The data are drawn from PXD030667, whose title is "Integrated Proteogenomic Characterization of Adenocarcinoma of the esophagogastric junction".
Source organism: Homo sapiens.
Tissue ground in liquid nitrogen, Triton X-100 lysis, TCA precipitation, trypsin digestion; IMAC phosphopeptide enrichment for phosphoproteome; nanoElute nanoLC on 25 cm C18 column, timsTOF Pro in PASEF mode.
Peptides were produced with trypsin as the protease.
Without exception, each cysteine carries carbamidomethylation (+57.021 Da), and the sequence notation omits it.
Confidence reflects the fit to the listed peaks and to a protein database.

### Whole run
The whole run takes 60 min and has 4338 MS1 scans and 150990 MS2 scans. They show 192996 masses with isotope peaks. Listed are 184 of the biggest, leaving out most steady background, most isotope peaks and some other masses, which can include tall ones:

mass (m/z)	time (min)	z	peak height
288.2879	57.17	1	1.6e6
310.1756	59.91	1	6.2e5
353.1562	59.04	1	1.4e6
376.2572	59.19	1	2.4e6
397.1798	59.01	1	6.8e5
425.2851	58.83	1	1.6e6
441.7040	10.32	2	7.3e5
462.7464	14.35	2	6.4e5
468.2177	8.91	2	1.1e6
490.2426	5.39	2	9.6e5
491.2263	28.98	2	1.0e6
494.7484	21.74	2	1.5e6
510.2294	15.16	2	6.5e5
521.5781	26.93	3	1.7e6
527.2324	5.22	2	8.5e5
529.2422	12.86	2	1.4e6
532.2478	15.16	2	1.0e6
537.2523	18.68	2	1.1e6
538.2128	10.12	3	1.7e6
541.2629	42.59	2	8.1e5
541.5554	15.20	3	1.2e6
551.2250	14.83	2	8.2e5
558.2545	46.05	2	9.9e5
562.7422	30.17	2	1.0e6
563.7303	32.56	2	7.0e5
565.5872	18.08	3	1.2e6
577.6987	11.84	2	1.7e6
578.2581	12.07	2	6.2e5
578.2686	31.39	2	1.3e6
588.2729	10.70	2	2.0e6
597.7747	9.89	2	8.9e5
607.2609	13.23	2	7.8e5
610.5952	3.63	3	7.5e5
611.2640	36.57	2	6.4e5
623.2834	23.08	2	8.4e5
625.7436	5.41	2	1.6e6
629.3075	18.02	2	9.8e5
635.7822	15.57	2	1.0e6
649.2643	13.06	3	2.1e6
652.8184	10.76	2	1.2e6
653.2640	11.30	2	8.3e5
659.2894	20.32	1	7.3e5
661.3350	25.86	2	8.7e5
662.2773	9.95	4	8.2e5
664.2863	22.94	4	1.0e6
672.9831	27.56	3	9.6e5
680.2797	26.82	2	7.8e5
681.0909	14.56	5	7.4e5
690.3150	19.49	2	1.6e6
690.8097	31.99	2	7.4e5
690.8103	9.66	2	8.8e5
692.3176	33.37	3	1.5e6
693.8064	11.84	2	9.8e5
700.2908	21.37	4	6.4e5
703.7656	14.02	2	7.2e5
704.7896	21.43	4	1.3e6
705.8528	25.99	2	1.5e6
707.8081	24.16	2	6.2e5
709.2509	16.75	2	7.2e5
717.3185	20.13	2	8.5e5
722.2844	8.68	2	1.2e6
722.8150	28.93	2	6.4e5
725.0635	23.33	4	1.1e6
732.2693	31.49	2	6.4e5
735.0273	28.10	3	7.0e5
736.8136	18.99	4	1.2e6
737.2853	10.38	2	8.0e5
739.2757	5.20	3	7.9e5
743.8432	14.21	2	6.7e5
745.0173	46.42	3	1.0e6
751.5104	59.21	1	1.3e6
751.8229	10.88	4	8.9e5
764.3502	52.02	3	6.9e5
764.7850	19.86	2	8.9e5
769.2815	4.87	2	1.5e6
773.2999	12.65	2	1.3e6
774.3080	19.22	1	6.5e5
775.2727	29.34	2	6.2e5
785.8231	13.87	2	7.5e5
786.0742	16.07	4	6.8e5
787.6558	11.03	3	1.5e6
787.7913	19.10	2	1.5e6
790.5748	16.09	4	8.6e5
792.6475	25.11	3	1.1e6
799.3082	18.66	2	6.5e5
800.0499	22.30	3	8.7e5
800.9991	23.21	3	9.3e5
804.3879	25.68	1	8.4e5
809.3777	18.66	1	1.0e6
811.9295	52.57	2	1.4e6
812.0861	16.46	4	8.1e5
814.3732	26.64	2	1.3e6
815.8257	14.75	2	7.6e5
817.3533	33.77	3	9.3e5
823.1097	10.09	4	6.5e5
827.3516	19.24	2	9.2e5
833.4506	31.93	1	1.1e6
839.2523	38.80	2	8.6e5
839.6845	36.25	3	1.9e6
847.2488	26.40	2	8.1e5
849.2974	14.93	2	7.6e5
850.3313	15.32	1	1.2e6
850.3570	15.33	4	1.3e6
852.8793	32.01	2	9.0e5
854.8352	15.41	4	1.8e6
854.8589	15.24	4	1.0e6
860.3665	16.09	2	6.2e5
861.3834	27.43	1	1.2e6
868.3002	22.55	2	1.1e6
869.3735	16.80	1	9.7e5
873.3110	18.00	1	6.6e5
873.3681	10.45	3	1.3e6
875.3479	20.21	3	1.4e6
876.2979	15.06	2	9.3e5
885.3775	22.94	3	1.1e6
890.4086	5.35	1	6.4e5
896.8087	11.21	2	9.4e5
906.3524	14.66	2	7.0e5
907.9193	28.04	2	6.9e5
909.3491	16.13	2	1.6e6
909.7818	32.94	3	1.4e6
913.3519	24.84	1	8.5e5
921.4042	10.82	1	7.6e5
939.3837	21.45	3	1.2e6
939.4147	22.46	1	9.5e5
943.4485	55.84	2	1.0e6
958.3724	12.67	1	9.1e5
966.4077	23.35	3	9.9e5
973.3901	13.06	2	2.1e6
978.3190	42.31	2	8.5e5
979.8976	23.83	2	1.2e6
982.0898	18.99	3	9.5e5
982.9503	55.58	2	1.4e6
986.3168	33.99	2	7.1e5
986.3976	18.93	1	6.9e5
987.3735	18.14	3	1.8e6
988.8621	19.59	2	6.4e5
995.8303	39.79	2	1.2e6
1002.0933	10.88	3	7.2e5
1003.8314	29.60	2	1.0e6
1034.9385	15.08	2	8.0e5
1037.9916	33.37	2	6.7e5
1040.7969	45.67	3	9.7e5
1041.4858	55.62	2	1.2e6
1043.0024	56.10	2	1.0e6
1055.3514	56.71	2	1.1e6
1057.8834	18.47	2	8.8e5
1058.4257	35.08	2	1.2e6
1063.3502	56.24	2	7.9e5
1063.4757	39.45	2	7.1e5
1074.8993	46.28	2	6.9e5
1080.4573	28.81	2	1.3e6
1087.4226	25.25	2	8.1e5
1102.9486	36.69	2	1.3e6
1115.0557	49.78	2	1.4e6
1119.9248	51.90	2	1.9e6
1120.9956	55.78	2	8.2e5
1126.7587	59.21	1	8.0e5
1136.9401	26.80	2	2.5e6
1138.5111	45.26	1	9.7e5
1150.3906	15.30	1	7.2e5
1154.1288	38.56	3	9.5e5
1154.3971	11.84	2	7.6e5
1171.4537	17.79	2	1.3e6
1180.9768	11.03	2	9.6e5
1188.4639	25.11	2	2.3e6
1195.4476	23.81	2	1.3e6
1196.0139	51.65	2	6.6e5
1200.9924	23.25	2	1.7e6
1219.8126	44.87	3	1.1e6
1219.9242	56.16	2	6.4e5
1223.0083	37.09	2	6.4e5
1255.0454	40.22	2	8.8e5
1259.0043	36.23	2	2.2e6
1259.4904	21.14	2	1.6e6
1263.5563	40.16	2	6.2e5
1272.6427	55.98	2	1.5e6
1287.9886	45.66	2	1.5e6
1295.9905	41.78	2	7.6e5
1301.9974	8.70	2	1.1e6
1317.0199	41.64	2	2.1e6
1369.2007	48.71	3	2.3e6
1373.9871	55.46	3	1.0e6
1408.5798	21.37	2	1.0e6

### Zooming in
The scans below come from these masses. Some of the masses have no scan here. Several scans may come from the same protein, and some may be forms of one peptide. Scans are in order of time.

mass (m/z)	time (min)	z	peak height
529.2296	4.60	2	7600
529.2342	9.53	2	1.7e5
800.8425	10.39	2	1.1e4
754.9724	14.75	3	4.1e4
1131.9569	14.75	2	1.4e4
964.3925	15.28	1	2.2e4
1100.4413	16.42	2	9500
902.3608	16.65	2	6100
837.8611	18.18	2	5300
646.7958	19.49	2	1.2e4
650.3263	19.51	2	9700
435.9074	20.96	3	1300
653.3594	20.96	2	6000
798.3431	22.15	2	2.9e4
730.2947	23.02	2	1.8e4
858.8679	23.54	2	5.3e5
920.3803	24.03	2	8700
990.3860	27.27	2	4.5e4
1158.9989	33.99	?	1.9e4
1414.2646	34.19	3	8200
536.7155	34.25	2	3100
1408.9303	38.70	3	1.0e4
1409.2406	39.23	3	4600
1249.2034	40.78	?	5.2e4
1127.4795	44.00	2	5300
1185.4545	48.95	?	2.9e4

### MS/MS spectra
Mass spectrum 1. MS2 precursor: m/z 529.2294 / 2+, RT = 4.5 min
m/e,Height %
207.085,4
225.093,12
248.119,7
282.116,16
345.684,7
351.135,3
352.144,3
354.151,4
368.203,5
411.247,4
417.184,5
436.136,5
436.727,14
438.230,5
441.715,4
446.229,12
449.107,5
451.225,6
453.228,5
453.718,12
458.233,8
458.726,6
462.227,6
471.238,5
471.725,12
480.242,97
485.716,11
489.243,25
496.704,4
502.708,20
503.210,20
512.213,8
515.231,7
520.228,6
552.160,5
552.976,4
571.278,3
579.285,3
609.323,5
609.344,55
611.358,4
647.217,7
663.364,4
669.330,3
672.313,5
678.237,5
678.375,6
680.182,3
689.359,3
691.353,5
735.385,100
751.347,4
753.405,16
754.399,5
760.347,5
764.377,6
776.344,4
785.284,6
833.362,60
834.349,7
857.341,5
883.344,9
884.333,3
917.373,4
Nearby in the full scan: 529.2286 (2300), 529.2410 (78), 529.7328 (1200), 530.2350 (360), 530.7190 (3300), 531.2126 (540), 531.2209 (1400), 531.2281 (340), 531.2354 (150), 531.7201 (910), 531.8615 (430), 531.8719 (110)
Peak annotations: 411.247: y3 +HVR | 609.344: y5 +PT | 776.344: y6 +S[Phospho] | 833.362: y7 +G | 417.184: y7 2+ | 485.716: y8 2+ +H | 282.116: b3 +SHG | 647.217: b6 +S[Phospho]PT | 883.344: b8 +HV | 678.375: y6-H3PO4 | 735.385: y7-H3PO4 | 368.203: y7-H3PO4 2+ | 436.727: y8-H3PO4 2+ | 207.085: b2-H2O | 351.135: b4-H3PO4 | 480.242: parent-H3PO4 2+ | 520.228: parent-H2O 2+
Proposed peptide: SHGS[Phospho]PTHVR
Estimated probability: 99%
From: Isoform 5 of Regulation of nuclear pre-mRNA domain-containing protein 2 (RPRD2, Q5VT52-5)

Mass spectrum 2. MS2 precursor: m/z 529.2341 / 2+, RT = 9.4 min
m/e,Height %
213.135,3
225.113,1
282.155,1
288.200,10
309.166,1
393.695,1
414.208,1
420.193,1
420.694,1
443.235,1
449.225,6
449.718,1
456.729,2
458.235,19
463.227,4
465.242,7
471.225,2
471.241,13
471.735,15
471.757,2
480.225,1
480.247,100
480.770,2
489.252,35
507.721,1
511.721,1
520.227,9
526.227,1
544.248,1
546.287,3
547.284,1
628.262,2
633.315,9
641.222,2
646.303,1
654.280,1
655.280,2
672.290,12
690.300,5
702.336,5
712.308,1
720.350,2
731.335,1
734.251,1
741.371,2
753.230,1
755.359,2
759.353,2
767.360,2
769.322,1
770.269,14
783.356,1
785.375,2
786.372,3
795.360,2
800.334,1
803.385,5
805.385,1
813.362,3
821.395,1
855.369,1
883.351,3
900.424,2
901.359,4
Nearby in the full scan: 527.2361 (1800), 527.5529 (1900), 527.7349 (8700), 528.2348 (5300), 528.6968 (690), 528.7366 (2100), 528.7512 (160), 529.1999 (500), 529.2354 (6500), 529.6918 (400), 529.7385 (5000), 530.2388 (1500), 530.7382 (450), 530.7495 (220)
Peak annotations: 288.200: y2 +LR | 546.287: y4 +EE | 633.315: y5 +S | 720.350: y6 +S | 901.359: y7 +T[Phospho] | 641.222: b5 | 770.269: b6 +E | 883.351: b7 +L | 702.336: y6-H2O | 803.385: y7-H3PO4 | 414.208: b4-H3PO4 | 672.290: b6-H3PO4 | 753.230: b6-NH3 | 785.375: b7-H3PO4 | 480.247: parent-H3PO4 2+ | 520.227: parent-H2O 2+
Proposed peptide: RT[Phospho]SSEELR
Estimated probability: 50%
Next best: RTS[Phospho]SEELR (confidence 45%)
The doubt is over which residue is modified.
From: SLAIN motif-containing protein 2 (SLAIN2, Q9P270)

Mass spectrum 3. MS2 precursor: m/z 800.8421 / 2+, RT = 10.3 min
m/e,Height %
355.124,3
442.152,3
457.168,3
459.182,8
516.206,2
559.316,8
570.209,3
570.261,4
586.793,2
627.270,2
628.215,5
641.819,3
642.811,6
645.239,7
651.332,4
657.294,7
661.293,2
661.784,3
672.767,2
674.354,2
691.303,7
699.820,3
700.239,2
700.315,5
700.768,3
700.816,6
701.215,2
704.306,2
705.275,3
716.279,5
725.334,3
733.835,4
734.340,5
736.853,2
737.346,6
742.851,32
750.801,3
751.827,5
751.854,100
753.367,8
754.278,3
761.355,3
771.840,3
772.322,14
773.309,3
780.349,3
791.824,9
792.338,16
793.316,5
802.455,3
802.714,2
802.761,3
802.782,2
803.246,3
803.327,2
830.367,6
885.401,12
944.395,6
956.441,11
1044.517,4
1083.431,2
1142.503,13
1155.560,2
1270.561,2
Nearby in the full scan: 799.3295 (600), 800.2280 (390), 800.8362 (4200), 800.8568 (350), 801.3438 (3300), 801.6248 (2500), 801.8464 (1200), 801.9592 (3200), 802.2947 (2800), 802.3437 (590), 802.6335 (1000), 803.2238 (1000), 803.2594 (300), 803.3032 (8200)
Peak annotations: 570.261: y4 | 657.294: y5 +S | 772.322: y6 +D | 885.401: y7 +L | 956.441: y8 +A | 1142.503: y10 +GE | 1270.561: y11 +Q | 699.820: y12 2+ +Q | 459.182: b4 | 516.206: b5 +G | 645.239: b6 +E | 716.279: b7 +A | 944.395: b9 +LD | 559.316: y5-H3PO4 | 1044.517: y10-H3PO4 | 586.793: y11-H3PO4 2+ | 627.270: y11-NH3 2+ | 691.303: y12-NH3 2+ | 442.152: b4-NH3 | 628.215: b6-NH3 | 751.854: parent-H3PO4 2+ | 792.338: parent-NH3 2+
Proposed peptide: SDQQGEALDSS[Phospho]QKK
Estimated probability: 90%
Next best: SDQQGEALDS[Phospho]SQKK (confidence 5%)
The doubt is over which residue is modified.
From: Leucine-rich repeat flightless-interacting protein 1 (LRRFIP1, Q32MZ4)

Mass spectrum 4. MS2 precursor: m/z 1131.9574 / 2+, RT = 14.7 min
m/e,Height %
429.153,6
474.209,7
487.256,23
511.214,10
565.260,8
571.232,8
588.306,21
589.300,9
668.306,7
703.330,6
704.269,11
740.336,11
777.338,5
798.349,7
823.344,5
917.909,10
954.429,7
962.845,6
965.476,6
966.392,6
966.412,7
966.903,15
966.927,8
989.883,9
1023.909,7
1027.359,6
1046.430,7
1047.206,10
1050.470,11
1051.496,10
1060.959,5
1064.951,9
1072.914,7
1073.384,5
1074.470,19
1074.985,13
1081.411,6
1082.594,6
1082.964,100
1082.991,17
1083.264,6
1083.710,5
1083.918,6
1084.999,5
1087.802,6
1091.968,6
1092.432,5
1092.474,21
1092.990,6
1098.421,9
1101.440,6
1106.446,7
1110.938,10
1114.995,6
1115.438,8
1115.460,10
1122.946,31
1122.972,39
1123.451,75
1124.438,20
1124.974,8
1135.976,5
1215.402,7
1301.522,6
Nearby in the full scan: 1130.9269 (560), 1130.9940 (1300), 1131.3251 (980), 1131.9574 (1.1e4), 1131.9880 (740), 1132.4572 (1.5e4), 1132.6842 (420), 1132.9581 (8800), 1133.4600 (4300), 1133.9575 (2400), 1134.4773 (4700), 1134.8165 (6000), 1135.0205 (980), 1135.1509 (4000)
Peak annotations: 487.256: y4 | 588.306: y5 +T | 703.330: y6 +D | 1050.470: y9 +PSY | 966.412: y16 2+ | 1023.909: y17 2+ +D | 704.269: b6 | 1046.430: b9 +GRE | 571.232: b5-H2O | 1115.460: b10-H3PO4 | 1082.964: parent-H3PO4 2+ | 1122.946: parent-H2O 2+ | 1123.451: parent-NH3 2+
Proposed peptide: ESDKEDGRES[Phospho]PSYDTPSQR
Estimated probability: 85%
From: Sodium bicarbonate cotransporter 3 (SLC4A7, Q9Y6M7)

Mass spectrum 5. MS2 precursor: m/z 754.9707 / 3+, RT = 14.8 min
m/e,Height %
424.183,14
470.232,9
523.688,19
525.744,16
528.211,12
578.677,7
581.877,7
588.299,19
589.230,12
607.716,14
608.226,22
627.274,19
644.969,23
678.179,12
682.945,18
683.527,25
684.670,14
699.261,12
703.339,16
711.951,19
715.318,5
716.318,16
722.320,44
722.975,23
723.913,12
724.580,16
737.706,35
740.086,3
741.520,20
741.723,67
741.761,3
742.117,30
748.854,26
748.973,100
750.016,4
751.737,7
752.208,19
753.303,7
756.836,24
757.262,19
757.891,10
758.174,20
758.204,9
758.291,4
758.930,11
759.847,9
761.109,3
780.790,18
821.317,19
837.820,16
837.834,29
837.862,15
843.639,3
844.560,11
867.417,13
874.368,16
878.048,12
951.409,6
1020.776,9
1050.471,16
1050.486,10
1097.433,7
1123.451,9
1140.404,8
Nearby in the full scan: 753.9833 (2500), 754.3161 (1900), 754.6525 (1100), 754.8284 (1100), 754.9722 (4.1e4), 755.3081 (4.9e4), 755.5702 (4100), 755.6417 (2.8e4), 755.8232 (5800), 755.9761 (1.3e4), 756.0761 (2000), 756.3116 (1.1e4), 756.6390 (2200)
Same neutral mass as scan 4, at another charge and at about the same time. Shared peaks include scan 4's y5, y6 and y9.
Peak annotations: 588.299: y5 | 703.339: y6 +D | 1050.486: y9 +PSY | 525.744: y9 2+ | 837.834: y14 2+ | 682.945: y17 3+ +DKE | 699.261: b12 2+ | 780.790: b13 2+ +Y | 470.232: y4-NH3 | 722.320: parent-H3PO4 3+ | 748.973: parent-H2O 3+
Proposed peptide: ESDKEDGRES[Phospho]PSYDTPSQR
Estimated probability: 85%
Next best: ES[Phospho]DKEDGRESPSYDTPSQR (confidence 5%)
The doubt is over which residue is modified.
From: Sodium bicarbonate cotransporter 3 (SLC4A7, Q9Y6M7)

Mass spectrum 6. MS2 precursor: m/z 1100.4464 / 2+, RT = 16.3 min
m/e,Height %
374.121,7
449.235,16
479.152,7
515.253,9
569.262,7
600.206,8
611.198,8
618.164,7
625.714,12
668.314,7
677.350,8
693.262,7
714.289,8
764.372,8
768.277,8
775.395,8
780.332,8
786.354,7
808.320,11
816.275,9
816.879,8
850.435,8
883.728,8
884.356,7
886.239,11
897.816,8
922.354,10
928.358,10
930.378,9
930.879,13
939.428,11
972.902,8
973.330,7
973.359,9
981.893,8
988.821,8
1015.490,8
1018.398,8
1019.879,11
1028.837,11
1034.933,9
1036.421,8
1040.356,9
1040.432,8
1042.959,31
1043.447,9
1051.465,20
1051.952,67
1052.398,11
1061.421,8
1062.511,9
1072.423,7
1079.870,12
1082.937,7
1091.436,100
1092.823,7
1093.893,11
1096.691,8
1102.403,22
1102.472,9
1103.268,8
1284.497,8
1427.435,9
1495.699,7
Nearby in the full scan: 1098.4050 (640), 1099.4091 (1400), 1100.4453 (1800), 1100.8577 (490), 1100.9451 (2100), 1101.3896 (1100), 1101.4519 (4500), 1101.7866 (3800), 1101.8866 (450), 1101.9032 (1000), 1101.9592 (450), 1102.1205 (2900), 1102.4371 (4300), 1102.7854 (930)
Peak annotations: 449.235: y4 | 677.350: y6 +LD | 1062.511: y10 | 600.206: b5 | 1040.432: b9-H3PO4 | 1018.398: b18-H2O 2+ | 1051.465: parent-H3PO4 2+ | 1091.436: parent-H2O 2+ | 374.121: int(DEE)
Proposed peptide: EPDEEKS[Phospho]DQQGEALDSSQK
Estimated probability: 60%
From: Leucine-rich repeat flightless-interacting protein 1 (LRRFIP1, Q32MZ4), if the peptide is right

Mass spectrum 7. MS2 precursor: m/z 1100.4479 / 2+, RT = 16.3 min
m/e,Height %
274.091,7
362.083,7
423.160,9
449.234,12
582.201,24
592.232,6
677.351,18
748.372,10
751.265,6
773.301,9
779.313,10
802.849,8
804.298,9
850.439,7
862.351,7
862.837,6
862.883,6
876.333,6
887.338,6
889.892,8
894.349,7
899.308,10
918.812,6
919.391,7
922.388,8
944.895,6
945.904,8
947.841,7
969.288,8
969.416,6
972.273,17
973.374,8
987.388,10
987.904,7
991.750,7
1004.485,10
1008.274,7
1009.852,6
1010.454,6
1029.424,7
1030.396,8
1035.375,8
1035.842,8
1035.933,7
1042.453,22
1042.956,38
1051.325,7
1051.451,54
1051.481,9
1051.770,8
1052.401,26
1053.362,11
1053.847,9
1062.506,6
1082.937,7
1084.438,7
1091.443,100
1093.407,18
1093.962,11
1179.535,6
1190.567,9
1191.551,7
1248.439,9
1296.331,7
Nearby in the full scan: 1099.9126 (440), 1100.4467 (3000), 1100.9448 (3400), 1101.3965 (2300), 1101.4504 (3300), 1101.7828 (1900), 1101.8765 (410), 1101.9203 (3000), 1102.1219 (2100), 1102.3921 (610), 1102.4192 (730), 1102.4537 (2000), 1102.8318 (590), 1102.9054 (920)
Peak annotations: 449.234: y4 | 677.351: y6 +LD | 748.372: y7 +A | 1062.506: y10 +QGE | 1190.567: y11 +Q | 987.388: y17 2+ | 1035.933: y18 2+ +P | 876.333: b15 2+ | 582.201: b5-H2O | 1248.439: b10-H2O | 1051.451: parent-H3PO4 2+ | 1091.443: parent-H2O 2+
Proposed peptide: EPDEEKS[Phospho]DQQGEALDSSQK
Estimated probability: 90%
From: Leucine-rich repeat flightless-interacting protein 1 (LRRFIP1, Q32MZ4)

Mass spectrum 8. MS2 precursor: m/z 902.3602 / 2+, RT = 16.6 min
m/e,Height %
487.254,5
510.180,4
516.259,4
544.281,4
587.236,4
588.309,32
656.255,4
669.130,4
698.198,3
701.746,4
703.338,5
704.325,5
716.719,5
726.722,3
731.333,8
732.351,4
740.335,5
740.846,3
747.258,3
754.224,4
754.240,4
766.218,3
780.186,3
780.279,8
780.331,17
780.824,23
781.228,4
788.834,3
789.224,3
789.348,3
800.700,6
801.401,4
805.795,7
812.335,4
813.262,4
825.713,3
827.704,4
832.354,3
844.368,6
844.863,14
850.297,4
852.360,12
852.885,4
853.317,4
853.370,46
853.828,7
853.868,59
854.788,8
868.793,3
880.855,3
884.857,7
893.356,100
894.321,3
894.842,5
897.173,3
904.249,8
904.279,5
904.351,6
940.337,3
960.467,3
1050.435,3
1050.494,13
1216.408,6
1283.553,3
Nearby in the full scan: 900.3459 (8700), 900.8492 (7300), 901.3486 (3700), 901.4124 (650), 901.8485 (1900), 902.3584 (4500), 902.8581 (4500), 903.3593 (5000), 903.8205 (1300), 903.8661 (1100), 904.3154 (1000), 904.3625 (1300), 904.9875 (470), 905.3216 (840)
Relative to scan 5, this peptide measures about 459.18 Da lighter. Shared peaks include scan 5's y5, y6 and y9.
Peak annotations: 487.254: y4 | 588.309: y5 +T | 703.338: y6 +D | 1050.494: y9 +PSY | 780.331: y13 2+ | 587.236: b5 | 754.240: b6 +S[Phospho] | 1216.408: b10 | 731.333: y13-H3PO4 2+ | 656.255: b6-H3PO4 | 853.370: parent-H3PO4 2+ | 893.356: parent-H2O 2+ | 853.868: parent-H3PO4 2+ isotope
Proposed peptide: EDGRES[Phospho]PSYDTPSQR
Estimated probability: 90%
From: Sodium bicarbonate cotransporter 3 (SLC4A7, Q9Y6M7)

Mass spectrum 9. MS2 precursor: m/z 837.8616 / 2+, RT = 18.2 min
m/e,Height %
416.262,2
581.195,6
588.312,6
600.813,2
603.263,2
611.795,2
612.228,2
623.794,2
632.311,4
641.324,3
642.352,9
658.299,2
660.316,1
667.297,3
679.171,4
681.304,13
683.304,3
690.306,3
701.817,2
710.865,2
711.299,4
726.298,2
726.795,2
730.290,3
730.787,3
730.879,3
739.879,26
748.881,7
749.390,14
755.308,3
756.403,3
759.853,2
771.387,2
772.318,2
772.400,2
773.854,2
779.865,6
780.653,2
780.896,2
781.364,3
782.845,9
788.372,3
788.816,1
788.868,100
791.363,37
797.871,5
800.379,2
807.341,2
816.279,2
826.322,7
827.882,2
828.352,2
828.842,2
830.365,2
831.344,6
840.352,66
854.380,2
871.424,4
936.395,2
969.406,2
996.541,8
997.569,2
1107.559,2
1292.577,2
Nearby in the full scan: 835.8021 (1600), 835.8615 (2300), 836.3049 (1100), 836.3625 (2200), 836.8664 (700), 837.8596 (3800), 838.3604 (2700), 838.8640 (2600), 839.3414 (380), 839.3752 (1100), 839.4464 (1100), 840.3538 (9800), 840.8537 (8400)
Peak annotations: 416.262: y3 +QLR | 642.352: y5 +PE | 771.387: y6 +E | 996.541: y8 +PK | 1292.577: y10 +ES[Phospho] | 730.290: y11 2+ +S[Phospho] | 679.171: b5 | 681.304: y11-H3PO4 2+ | 581.195: b5-H3PO4 | 701.817: b12-H3PO4 2+ | 788.868: parent-H3PO4 2+ | 828.842: parent-H2O 2+ | 730.787: y11 2+ isotope
Proposed peptide: SKS[Phospho]ES[Phospho]PKEPEQLR
Estimated probability: 55%
Next best: S[Phospho]KSES[Phospho]PKEPEQLR (confidence 40%)
The doubt is over which residue is modified.
From: Heterogeneous nuclear ribonucleoprotein A1 (HNRNPA1, P09651) (or a close relative)

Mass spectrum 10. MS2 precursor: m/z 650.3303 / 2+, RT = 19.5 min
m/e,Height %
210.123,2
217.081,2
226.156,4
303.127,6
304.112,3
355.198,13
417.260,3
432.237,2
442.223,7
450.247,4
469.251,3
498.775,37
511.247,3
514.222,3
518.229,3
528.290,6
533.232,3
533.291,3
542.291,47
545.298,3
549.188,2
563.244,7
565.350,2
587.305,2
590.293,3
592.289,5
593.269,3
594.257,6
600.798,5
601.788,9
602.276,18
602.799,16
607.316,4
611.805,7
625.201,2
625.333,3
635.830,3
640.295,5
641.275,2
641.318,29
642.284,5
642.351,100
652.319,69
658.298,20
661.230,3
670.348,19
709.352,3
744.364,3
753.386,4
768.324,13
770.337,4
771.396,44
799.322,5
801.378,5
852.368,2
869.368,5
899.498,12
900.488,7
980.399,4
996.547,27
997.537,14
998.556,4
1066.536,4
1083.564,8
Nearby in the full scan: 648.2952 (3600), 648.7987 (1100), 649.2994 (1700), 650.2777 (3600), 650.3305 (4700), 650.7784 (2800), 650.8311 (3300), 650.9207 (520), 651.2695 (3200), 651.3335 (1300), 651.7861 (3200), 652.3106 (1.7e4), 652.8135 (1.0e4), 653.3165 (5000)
Peak annotations: 545.298: y4 | 642.351: y5 +P | 771.396: y6 +E | 899.498: y7 +K | 450.247: y7 2+ | 996.547: y8 +P | 498.775: y8 2+ | 1083.564: y9 +S | 542.291: y9 2+ | 217.081: b2 +SE | 304.112: b3 +S | 658.298: b6 +PKE | 625.333: y5-NH3 | 753.386: y6-H2O | 1066.536: y9-NH3 | 533.291: y9-H2O 2+ | 511.247: b5-H2O | 640.295: b6-H2O | 641.275: b6-NH3 | 641.318: parent-H2O 2+ | 355.198: int(PKE) | 709.352: int(PKEPEQ)
Proposed peptide: SESPKEPEQLR
Estimated probability: 99%
From: Heterogeneous nuclear ribonucleoprotein A1 (HNRNPA1, P09651) (or a close relative)

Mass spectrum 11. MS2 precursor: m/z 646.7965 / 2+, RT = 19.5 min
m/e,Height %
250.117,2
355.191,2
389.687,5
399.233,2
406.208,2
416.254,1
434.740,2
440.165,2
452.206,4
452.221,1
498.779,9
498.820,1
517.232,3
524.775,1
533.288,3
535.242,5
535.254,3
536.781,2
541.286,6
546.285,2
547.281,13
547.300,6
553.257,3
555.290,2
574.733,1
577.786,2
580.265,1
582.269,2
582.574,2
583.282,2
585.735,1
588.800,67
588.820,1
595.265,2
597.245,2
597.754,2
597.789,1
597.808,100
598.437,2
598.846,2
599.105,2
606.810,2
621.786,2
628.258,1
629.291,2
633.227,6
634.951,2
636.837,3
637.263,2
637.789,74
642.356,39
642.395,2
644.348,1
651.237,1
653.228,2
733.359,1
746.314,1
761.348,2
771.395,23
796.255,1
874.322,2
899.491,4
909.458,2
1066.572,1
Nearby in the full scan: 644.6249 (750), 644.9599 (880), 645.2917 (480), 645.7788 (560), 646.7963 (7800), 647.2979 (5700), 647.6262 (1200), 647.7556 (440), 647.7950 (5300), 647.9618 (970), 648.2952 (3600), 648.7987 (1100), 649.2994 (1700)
Compared with scan 10, this peptide measures about 7.07 Da lighter. The two peak together, so the shorter may have broken off the longer in the ion source. Recurring here: scan 10's y5, y6, y7 and y8 2+. Shifted by that mass: that scan's b6 to 651.237 (b5 here).
Peak annotations: 416.254: y3 +QLR | 642.356: y5 +PE | 771.395: y6 +E | 899.491: y7 +K | 498.779: y8 2+ +P | 582.269: y9 2+ +S[Phospho] | 651.237: b5 | 399.233: y3-NH3 | 533.288: y9-H3PO4 2+ | 553.257: b5-H3PO4 | 633.227: b5-H2O | 597.808: parent-H3PO4 2+ | 637.789: parent-H2O 2+
Proposed peptide: ES[Phospho]PKEPEQLR
Estimated probability: 99%
From: Heterogeneous nuclear ribonucleoprotein A1 (HNRNPA1, P09651) (or a close relative)

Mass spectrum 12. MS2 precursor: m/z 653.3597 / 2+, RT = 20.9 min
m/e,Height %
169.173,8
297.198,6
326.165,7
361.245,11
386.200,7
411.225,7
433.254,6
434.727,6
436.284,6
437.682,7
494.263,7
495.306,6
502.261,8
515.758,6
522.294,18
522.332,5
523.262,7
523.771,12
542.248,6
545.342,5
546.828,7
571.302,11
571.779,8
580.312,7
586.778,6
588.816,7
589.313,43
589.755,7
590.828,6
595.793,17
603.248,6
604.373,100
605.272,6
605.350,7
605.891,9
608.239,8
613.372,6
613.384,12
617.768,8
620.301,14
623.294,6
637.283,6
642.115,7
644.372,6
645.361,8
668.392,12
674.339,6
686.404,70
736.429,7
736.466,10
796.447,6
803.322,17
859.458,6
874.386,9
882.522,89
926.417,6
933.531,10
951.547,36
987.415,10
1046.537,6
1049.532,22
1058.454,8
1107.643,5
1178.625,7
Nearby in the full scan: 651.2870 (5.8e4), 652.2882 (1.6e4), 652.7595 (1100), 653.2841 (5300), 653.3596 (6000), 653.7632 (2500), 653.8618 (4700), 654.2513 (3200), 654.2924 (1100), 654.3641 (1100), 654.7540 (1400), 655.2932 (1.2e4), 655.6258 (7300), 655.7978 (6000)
Peak annotations: 361.245: y3 +TLK | 686.404: y6 +PVE | 882.522: y8 +PV | 1049.532: y9 +S[Phospho] | 589.313: y10 2+ +K | 1046.537: b9 | 523.771: b9 2+ | 580.312: b10 2+ +L | 668.392: y6-H2O | 433.254: y8-NH3 2+ | 951.547: y9-H3PO4 | 522.332: b5-H3PO4 | 571.302: b10-H2O 2+ | 604.373: parent-H3PO4 2+ | 522.294: int(PVPVE)
Proposed peptide: KKS[Phospho]PVPVETLK
Estimated probability: 99%
From: Leucine-rich repeat flightless-interacting protein 1 (LRRFIP1, Q32MZ4)

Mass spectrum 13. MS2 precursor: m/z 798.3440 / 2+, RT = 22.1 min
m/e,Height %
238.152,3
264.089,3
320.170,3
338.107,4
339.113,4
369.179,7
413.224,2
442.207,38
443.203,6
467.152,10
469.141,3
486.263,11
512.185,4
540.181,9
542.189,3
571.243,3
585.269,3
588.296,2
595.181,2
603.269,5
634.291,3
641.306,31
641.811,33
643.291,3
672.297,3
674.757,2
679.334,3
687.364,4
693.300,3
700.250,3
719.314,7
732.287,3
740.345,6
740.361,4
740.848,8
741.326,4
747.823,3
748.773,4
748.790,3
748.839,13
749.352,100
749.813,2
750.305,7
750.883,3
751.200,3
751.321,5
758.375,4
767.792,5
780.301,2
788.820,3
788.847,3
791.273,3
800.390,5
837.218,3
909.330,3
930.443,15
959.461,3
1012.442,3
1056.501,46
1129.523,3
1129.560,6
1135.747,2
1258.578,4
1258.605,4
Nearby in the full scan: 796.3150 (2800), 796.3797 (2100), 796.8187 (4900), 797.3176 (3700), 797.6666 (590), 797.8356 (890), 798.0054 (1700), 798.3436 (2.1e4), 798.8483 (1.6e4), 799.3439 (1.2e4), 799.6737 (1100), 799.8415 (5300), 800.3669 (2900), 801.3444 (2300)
Peak annotations: 588.296: y5 | 687.364: y6 +V | 930.443: y8 +NE | 1129.560: y10 +AQ | 1258.578: y11 +E | 679.334: y12 2+ +V | 338.107: b3 +S[Phospho]AV | 467.152: b4 +E | 780.301: b7 +AQN | 909.330: b8 +E | 369.179: b4-H3PO4 | 749.352: parent-H3PO4 2+
Proposed peptide: S[Phospho]AVEAQNEVTENPK
Estimated probability: 80%
From: Leucine-rich repeat flightless-interacting protein 1 (LRRFIP1, Q32MZ4), if the peptide is right
Looks chimeric with: FS[Phospho]PGAPGGSGSQPNQK (2+), giving 486.263: y4 | 540.181: b5 | 758.375: y7 | 1056.501: y11

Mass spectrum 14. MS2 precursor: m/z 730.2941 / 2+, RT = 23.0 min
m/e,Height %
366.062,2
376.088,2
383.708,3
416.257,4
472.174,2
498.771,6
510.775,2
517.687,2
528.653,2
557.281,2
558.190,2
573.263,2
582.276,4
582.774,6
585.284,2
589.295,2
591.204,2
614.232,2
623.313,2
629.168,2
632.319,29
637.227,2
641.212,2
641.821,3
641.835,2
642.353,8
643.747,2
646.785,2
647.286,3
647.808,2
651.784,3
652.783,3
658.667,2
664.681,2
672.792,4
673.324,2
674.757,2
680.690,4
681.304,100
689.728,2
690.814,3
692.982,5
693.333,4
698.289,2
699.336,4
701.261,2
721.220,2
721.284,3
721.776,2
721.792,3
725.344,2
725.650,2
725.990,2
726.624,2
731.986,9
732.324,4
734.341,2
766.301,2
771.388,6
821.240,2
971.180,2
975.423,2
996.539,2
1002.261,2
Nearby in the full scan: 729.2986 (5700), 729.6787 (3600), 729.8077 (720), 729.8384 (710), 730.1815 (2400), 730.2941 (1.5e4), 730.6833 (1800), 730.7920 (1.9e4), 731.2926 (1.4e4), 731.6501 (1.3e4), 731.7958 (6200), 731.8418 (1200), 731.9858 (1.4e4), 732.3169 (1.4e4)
Against scan 10, this peptide measures about 159.93 Da heavier. Shared peaks include scan 10's y5, y6, y8 and y8 2+.
Peak annotations: 416.257: y3 +QLR | 642.353: y5 +PE | 771.388: y6 +E | 996.539: y8 +PK | 498.771: y8 2+ | 582.276: y9 2+ +S[Phospho] | 646.785: y10 2+ +E | 573.263: y9-H2O 2+ | 366.062: b3-H3PO4 | 591.204: b5-H3PO4 | 681.304: parent-H3PO4 2+ | 721.284: parent-H2O 2+ | 721.776: parent-NH3 2+ | 647.286: y10 2+ isotope | 721.792: parent-H2O 2+ isotope
Proposed peptide: S[Phospho]ES[Phospho]PKEPEQLR
Estimated probability: 99%
From: Heterogeneous nuclear ribonucleoprotein A1 (HNRNPA1, P09651) (or a close relative)

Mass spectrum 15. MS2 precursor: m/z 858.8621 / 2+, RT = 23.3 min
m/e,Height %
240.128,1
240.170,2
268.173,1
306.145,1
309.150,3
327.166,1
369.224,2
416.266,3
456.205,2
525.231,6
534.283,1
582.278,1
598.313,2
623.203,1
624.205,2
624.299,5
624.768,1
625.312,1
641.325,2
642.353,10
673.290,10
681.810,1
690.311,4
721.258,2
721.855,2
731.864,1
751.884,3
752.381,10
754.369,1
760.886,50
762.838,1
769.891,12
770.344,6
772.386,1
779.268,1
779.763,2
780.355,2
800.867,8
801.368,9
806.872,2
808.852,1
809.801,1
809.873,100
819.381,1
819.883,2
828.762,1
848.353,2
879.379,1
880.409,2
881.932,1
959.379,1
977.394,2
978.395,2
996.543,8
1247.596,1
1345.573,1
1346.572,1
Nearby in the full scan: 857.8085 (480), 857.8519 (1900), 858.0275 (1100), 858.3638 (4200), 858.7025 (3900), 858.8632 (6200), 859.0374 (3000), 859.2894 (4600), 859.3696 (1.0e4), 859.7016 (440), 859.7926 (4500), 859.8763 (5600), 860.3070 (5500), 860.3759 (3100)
Compared with scan 14, the neutral mass is about 257.14 Da heavier. Shared peaks include that scan's y3, y5, y8 and y9 2+.
Peak annotations: 416.266: y3 +QLR | 642.353: y5 +PE | 996.543: y8 +PKE | 582.278: y9 2+ +S[Phospho] | 690.311: y11 2+ +SE | 754.369: y12 2+ +K | 641.325: y11-H3PO4 2+ | 681.810: y11-NH3 2+ | 327.166: b3-H3PO4 | 456.205: b4-H3PO4 | 623.203: b5-H3PO4 | 848.353: b7-H3PO4 | 977.394: b8-H3PO4 | 809.873: parent-H3PO4 2+
Proposed peptide: [Acetyl]-S[Phospho]KSES[Phospho]PKEPEQLR
Estimated probability: 95%
From: Heterogeneous nuclear ribonucleoprotein A1 (HNRNPA1, P09651) (or a close relative)

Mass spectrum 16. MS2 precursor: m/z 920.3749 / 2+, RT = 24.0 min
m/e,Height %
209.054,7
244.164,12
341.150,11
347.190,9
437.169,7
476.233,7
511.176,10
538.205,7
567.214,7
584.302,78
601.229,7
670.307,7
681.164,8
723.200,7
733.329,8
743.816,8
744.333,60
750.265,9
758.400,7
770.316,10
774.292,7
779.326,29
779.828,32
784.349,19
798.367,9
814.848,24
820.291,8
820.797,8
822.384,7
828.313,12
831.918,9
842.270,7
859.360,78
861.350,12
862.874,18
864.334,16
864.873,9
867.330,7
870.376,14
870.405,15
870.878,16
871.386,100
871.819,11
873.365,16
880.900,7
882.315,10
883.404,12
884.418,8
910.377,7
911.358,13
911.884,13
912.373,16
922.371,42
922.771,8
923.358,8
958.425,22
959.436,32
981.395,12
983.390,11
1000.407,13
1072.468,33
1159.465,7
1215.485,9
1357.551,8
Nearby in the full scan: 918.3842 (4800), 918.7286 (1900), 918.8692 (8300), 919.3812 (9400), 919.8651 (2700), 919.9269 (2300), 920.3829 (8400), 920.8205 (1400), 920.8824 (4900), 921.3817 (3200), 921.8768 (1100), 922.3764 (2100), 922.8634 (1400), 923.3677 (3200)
Peak annotations: 244.164: y2 +PK | 584.302: y5 +PEN | 744.333: y6 +C | 859.360: y7 +D | 958.425: y8 +V | 1072.468: y9 +N | 828.313: y14 2+ | 882.315: b8 | 981.395: b9 +V | 1357.551: y12-H3PO4 | 779.326: y14-H3PO4 2+ | 814.848: y15-H3PO4 2+ | 670.307: b7-H3PO4 | 750.265: b7-H2O | 784.349: b8-H3PO4 | 883.404: b9-H3PO4 | 871.386: parent-H3PO4 2+ | 911.358: parent-H2O 2+ | 779.828: y14-H3PO4 2+ isotope
Proposed peptide: IAAES[Phospho]SENVDCPENPK
Estimated probability: 75%
Next best: IAAESS[Phospho]ENVDCPENPK (confidence 25%)
The doubt is over which residue is modified.
From: Leucine-rich repeat flightless-interacting protein 1 (LRRFIP1, Q32MZ4)

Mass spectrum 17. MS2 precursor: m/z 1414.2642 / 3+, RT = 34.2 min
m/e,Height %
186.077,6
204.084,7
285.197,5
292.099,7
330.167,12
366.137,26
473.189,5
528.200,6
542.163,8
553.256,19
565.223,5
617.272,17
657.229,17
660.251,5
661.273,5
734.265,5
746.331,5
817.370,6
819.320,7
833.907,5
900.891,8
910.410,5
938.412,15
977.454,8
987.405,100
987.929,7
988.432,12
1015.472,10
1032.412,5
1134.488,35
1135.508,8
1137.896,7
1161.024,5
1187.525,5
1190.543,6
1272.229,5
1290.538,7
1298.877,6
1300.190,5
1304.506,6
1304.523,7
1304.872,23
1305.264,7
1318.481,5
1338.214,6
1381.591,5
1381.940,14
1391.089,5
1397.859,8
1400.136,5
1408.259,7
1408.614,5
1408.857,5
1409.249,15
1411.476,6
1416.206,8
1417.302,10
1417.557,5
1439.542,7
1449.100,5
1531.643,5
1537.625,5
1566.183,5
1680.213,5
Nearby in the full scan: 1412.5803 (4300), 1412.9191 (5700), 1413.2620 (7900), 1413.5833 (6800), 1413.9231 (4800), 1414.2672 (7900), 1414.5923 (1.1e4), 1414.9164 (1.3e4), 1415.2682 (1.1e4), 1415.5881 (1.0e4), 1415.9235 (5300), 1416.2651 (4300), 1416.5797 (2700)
Peak annotations: 617.272: y5 | 746.331: y6 +E | 330.167: b3 +TEV | 819.320: b8 | 900.891: y15-H2O 2+ | 553.256: b6-H3PO4 | 1381.591: parent-H3PO4 3+ | 1408.259: parent-H2O 3+
Proposed peptide: TEVPGS[Phospho]PAGTEGNCQEATGPSTVDTQNEPLDM[Oxidation]KEPDEEK
Estimated probability: 40%
Next best: TEVPGSPAGTEGNCQEATGPSTVDT[Phospho]QNEPLDM[Oxidation]KEPDEEK (confidence 5%)
The doubt is over which residue is modified.
From: Leucine-rich repeat flightless-interacting protein 1 (LRRFIP1, Q32MZ4), if the peptide is right

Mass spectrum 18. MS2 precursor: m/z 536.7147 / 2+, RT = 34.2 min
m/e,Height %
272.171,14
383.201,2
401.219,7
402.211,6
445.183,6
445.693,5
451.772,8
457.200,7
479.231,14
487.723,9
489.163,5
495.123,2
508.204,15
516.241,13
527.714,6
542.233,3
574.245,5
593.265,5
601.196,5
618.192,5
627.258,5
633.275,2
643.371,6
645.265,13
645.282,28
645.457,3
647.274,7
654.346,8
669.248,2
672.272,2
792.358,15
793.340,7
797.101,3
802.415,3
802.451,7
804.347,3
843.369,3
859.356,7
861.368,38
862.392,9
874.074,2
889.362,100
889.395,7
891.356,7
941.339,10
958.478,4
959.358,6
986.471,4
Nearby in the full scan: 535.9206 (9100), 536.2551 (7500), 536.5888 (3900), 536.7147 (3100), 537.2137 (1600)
Peak annotations: 272.171: y2 +PR | 401.219: y3 +E | 516.241: y4 +D | 645.282: y5 +E | 792.358: y6 +F | 959.358: y7 +S[Phospho] | 383.201: y3-H2O | 861.368: y7-H3PO4 | 941.339: y7-H2O | 574.245: b5-H3PO4 | 487.723: parent-H3PO4 2+ | 527.714: parent-H2O 2+
Proposed peptide: IS[Phospho]FEDEPR
Estimated probability: 99%
From: Sodium bicarbonate cotransporter 3 (SLC4A7, Q9Y6M7)

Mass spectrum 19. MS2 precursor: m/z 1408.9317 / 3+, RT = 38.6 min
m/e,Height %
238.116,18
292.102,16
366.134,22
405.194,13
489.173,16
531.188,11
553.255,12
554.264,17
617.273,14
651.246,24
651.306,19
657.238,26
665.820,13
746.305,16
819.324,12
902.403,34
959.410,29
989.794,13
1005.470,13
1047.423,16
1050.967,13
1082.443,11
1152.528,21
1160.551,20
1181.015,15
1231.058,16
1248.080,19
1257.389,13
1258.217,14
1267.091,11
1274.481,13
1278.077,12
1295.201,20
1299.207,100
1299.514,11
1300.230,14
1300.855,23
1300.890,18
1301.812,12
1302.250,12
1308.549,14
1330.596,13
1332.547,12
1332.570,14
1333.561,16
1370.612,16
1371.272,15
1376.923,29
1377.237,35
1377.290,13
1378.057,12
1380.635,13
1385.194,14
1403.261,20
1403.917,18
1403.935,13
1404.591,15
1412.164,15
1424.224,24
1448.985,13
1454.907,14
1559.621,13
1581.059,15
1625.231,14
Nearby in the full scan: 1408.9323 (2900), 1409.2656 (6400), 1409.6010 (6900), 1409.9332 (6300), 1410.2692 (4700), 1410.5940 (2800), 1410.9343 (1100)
Peak annotations: 405.194: y3 +EEK | 617.273: y5 +PD | 746.305: y6 +E | 1005.470: y8 +MK | 1330.596: y11 +PLD | 665.820: y11 2+ | 959.410: y16 2+ | 1299.207: y36 3+ | 651.246: b6 | 819.324: b8 +PA | 1050.967: y18-NH3 2+ | 553.255: b6-H3PO4 | 1403.261: parent-NH3 3+
Proposed peptide: TEVPGS[Phospho]PAGTEGNCQEATGPSTVDTQNEPLDMKEPDEEK
Estimated probability: 40%
Next best: T[Phospho]EVPGSPAGTEGNCQEATGPSTVDTQNEPLDMKEPDEEK (confidence 5%)
The doubt is over which residue is modified.
From: Leucine-rich repeat flightless-interacting protein 1 (LRRFIP1, Q32MZ4), if the peptide is right

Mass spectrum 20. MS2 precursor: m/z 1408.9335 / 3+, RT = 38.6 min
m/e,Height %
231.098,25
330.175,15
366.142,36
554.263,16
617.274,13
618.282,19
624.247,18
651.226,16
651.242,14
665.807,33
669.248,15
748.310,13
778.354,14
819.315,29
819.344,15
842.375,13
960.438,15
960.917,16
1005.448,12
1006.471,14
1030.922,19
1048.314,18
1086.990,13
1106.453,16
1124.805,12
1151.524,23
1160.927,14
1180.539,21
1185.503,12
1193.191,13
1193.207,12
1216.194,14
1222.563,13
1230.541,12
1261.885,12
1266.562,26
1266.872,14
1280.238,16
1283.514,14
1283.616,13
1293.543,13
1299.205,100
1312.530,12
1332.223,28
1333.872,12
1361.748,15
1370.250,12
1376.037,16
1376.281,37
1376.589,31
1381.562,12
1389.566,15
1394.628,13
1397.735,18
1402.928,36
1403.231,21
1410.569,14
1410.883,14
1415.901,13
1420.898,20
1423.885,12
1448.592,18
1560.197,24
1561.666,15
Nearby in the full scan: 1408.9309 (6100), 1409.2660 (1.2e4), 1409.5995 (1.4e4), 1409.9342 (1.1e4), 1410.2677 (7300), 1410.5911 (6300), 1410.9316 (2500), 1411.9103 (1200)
Peak annotations: 617.274: y5 | 1005.448: y8 +MKE | 665.807: y11 2+ +PLD | 1151.524: y20 2+ | 1230.541: y22 2+ +TG | 1394.628: y25 2+ +QEA | 1560.197: y28 2+ +GNC | 1299.205: y36 3+ | 231.098: b2 +TE | 651.242: b6 | 819.315: b8 +PA | 1106.453: b11 +GTE | 778.354: y13-H2O 2+ | 842.375: y14-H2O 2+ | 1376.281: parent-H3PO4 3+ | 1402.928: parent-H2O 3+ | 1403.231: parent-NH3 3+
Proposed peptide: TEVPGS[Phospho]PAGTEGNCQEATGPSTVDTQNEPLDMKEPDEEK
Estimated probability: 85%
From: Leucine-rich repeat flightless-interacting protein 1 (LRRFIP1, Q32MZ4)

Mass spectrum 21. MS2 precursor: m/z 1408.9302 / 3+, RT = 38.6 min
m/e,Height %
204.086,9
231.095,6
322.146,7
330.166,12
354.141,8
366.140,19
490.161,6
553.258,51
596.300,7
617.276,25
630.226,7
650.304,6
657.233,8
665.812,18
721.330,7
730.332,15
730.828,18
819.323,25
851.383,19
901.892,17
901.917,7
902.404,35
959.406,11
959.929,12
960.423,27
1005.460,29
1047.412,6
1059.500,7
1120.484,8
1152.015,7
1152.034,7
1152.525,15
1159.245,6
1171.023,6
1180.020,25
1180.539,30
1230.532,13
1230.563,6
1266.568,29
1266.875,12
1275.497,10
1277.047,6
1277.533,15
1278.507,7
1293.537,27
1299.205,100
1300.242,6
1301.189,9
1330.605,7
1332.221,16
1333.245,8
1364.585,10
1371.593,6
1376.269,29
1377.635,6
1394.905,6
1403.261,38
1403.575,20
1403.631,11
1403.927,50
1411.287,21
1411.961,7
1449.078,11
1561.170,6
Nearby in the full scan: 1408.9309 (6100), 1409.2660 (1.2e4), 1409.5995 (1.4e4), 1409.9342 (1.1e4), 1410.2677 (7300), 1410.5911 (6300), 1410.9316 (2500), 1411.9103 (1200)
The same precursor as scan 20 and at about the same time. The peaks in common include scan 20's b2, b8, y5, y8, y11 2+, y22 2+ and y36 3+.
Peak annotations: 617.276: y5 | 1005.460: y8 +MKE | 1120.484: y9 +D | 1330.605: y11 +PL | 665.812: y11 2+ | 730.332: y12 2+ +E | 851.383: y14 2+ +QN | 901.917: y15 2+ +T | 959.406: y16 2+ +D | 1059.500: y18 2+ +TV | 1180.020: y21 2+ +GPS | 1230.563: y22 2+ +T | 1299.205: y36 3+ | 1332.221: y37 3+ +V | 231.095: b2 +TE | 330.166: b3 +V | 819.323: b8 | 721.330: y12-H2O 2+ | 1171.023: y21-H2O 2+ | 553.258: b6-H3PO4 | 650.304: b7-H3PO4 | 1376.269: parent-H3PO4 3+ | 1403.261: parent-NH3 3+ | 730.828: y12 2+ isotope
Proposed peptide: TEVPGS[Phospho]PAGTEGNCQEATGPSTVDTQNEPLDMKEPDEEK
Estimated probability: 85%
From: Leucine-rich repeat flightless-interacting protein 1 (LRRFIP1, Q32MZ4)

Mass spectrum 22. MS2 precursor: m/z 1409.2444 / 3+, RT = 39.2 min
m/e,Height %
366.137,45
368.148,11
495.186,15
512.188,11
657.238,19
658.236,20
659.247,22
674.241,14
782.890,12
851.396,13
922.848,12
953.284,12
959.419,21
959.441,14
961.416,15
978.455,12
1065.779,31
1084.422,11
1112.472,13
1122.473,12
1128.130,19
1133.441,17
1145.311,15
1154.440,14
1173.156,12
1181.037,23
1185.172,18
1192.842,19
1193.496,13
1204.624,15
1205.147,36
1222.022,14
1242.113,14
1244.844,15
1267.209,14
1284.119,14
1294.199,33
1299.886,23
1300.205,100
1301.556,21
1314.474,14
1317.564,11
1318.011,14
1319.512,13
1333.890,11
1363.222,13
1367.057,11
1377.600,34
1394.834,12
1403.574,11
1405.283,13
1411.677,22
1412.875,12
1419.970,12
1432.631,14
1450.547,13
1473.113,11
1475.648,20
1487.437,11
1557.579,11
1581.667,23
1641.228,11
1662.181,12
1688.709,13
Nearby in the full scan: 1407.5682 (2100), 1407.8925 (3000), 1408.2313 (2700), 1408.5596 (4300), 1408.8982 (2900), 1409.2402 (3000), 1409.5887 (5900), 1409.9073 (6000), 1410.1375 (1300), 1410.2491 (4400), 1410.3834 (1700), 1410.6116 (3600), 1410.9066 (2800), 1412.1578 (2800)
Peak annotations: 851.396: y14 2+ | 959.419: y16 2+ +DT | 1222.022: y22-NH3 2+
Proposed peptide: TEVPGS[Phospho]PAGTEGNCQEATGPSTVDTQNEPLDMKEPDEEK via the M+1 peak
Estimated probability: 20%
Next best: T[Phospho]EVPGSPAGTEGN[Deamidated]CQEATGPSTVDTQNEPLDMKEPDEEK (confidence 5%); T[Phospho]EVPGSPAGTEGNCQEATGPSTVDTQNEPLDMKEPDEEK via the M+1 peak (confidence 5%); HYLEQHEETSAAVAASDGDGDAGQPPLHCPFCDFT[Phospho]CR (confidence 5%)
From: Leucine-rich repeat flightless-interacting protein 1 (LRRFIP1, Q32MZ4), if the peptide is right

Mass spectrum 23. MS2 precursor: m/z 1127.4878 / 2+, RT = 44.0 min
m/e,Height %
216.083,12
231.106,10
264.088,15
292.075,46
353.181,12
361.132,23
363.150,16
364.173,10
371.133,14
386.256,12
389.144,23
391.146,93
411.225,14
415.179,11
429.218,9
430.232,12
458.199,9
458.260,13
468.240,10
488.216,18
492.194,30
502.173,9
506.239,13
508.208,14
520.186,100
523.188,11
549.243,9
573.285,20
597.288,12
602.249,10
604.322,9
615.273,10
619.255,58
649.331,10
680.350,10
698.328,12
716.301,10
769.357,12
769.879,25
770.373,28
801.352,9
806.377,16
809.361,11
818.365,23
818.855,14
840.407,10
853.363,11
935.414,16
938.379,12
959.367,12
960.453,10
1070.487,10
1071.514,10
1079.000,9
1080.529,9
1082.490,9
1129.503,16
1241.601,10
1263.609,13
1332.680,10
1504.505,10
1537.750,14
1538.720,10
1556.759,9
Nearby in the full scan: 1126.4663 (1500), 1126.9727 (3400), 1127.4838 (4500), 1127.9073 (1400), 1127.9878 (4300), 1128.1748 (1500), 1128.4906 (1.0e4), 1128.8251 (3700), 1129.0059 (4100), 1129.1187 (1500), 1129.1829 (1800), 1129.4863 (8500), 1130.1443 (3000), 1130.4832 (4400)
Peak annotations: 938.379: y8 | 818.365: y14 2+ | 292.075: b2 +CM | 391.146: b3 +V | 520.186: b4 +E | 619.255: b5 +V | 716.301: b6 +P | 458.260: y4-H3PO4 | 840.407: y8-H3PO4 | 1070.487: y10-H3PO4 | 1537.750: y14-H3PO4 | 809.361: y14-H2O 2+ | 502.173: b4-H2O | 264.088: a2 | 363.150: a3 | 492.194: a4 | 468.240: int(PQEL) | 597.288: int(PQELE) | 698.328: int(PQELET)
Proposed peptide: CMVEVPQELETSTGHS[Phospho]LEK
Estimated probability: 85%
From: Leucine-rich repeat flightless-interacting protein 1 (LRRFIP1, Q32MZ4)

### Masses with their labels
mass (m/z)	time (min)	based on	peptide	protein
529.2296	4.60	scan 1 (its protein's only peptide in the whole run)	SHGS[Phospho]PTHVR	RPRD2 (rests on one peptide)
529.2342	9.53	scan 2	RT[Phospho]SSEELR (site uncertain)	SLAIN2
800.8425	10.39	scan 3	SDQQGEALDSS[Phospho]QKK (site uncertain)	LRRFIP1
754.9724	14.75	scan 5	ESDKEDGRES[Phospho]PSYDTPSQR (site uncertain)	SLC4A7
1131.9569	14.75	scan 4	ESDKEDGRES[Phospho]PSYDTPSQR	SLC4A7
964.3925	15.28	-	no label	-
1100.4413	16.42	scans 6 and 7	EPDEEKS[Phospho]DQQGEALDSSQK	LRRFIP1
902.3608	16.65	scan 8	EDGRES[Phospho]PSYDTPSQR	SLC4A7
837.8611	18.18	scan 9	SKS[Phospho]ES[Phospho]PKEPEQLR (site uncertain)	HNRNPA1 (or a close relative)
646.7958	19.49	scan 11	ES[Phospho]PKEPEQLR	HNRNPA1 (or a close relative)
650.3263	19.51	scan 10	SESPKEPEQLR	HNRNPA1 (or a close relative)
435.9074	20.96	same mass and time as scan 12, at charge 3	KKS[Phospho]PVPVETLK	LRRFIP1
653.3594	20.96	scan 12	KKS[Phospho]PVPVETLK	LRRFIP1
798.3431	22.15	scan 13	S[Phospho]AVEAQNEVTENPK (uncertain)	LRRFIP1, if the peptide is right
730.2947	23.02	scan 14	S[Phospho]ES[Phospho]PKEPEQLR	HNRNPA1 (or a close relative)
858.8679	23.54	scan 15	[Acetyl]-S[Phospho]KSES[Phospho]PKEPEQLR	HNRNPA1 (or a close relative)
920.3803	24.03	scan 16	IAAES[Phospho]SENVDCPENPK (site uncertain)	LRRFIP1
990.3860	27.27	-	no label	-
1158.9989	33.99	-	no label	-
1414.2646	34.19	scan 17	TEVPGS[Phospho]PAGTEGNCQEATGPSTVDTQNEPLDM[Oxidation]KEPDEEK (only a guess)	LRRFIP1, if the peptide is right
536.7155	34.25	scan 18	IS[Phospho]FEDEPR	SLC4A7
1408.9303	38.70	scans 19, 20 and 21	TEVPGS[Phospho]PAGTEGNCQEATGPSTVDTQNEPLDMKEPDEEK	LRRFIP1
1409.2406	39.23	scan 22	TEVPGS[Phospho]PAGTEGNCQEATGPSTVDTQNEPLDMKEPDEEK via the M+1 peak (only a guess)	LRRFIP1, if the peptide is right
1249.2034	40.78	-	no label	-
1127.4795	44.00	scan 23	CMVEVPQELETSTGHS[Phospho]LEK	LRRFIP1
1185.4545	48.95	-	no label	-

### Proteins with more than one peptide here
- Scans 3, 7, 12, 16, 20, 21 and 23: 6 peptides of Leucine-rich repeat flightless-interacting protein 1 (LRRFIP1, Q32MZ4). These scans cover residues 456-474, 516-568, 579-589 and 634-649 of its 808 residues. Scans 6, 13, 17, 19 and 22 may belong here too.
- Scans 4, 5, 8 and 18: 3 peptides of Sodium bicarbonate cotransporter 3 (SLC4A7, Q9Y6M7). These scans cover residues 75-93 and 1197-1204 of its 1214 residues.
- Scans 9, 10, 11, 14 and 15: 3 peptides of Heterogeneous nuclear ribonucleoprotein A1 (HNRNPA1, P09651). These scans cover residues 2-14 of its 372 residues. Each could also come from a close relative.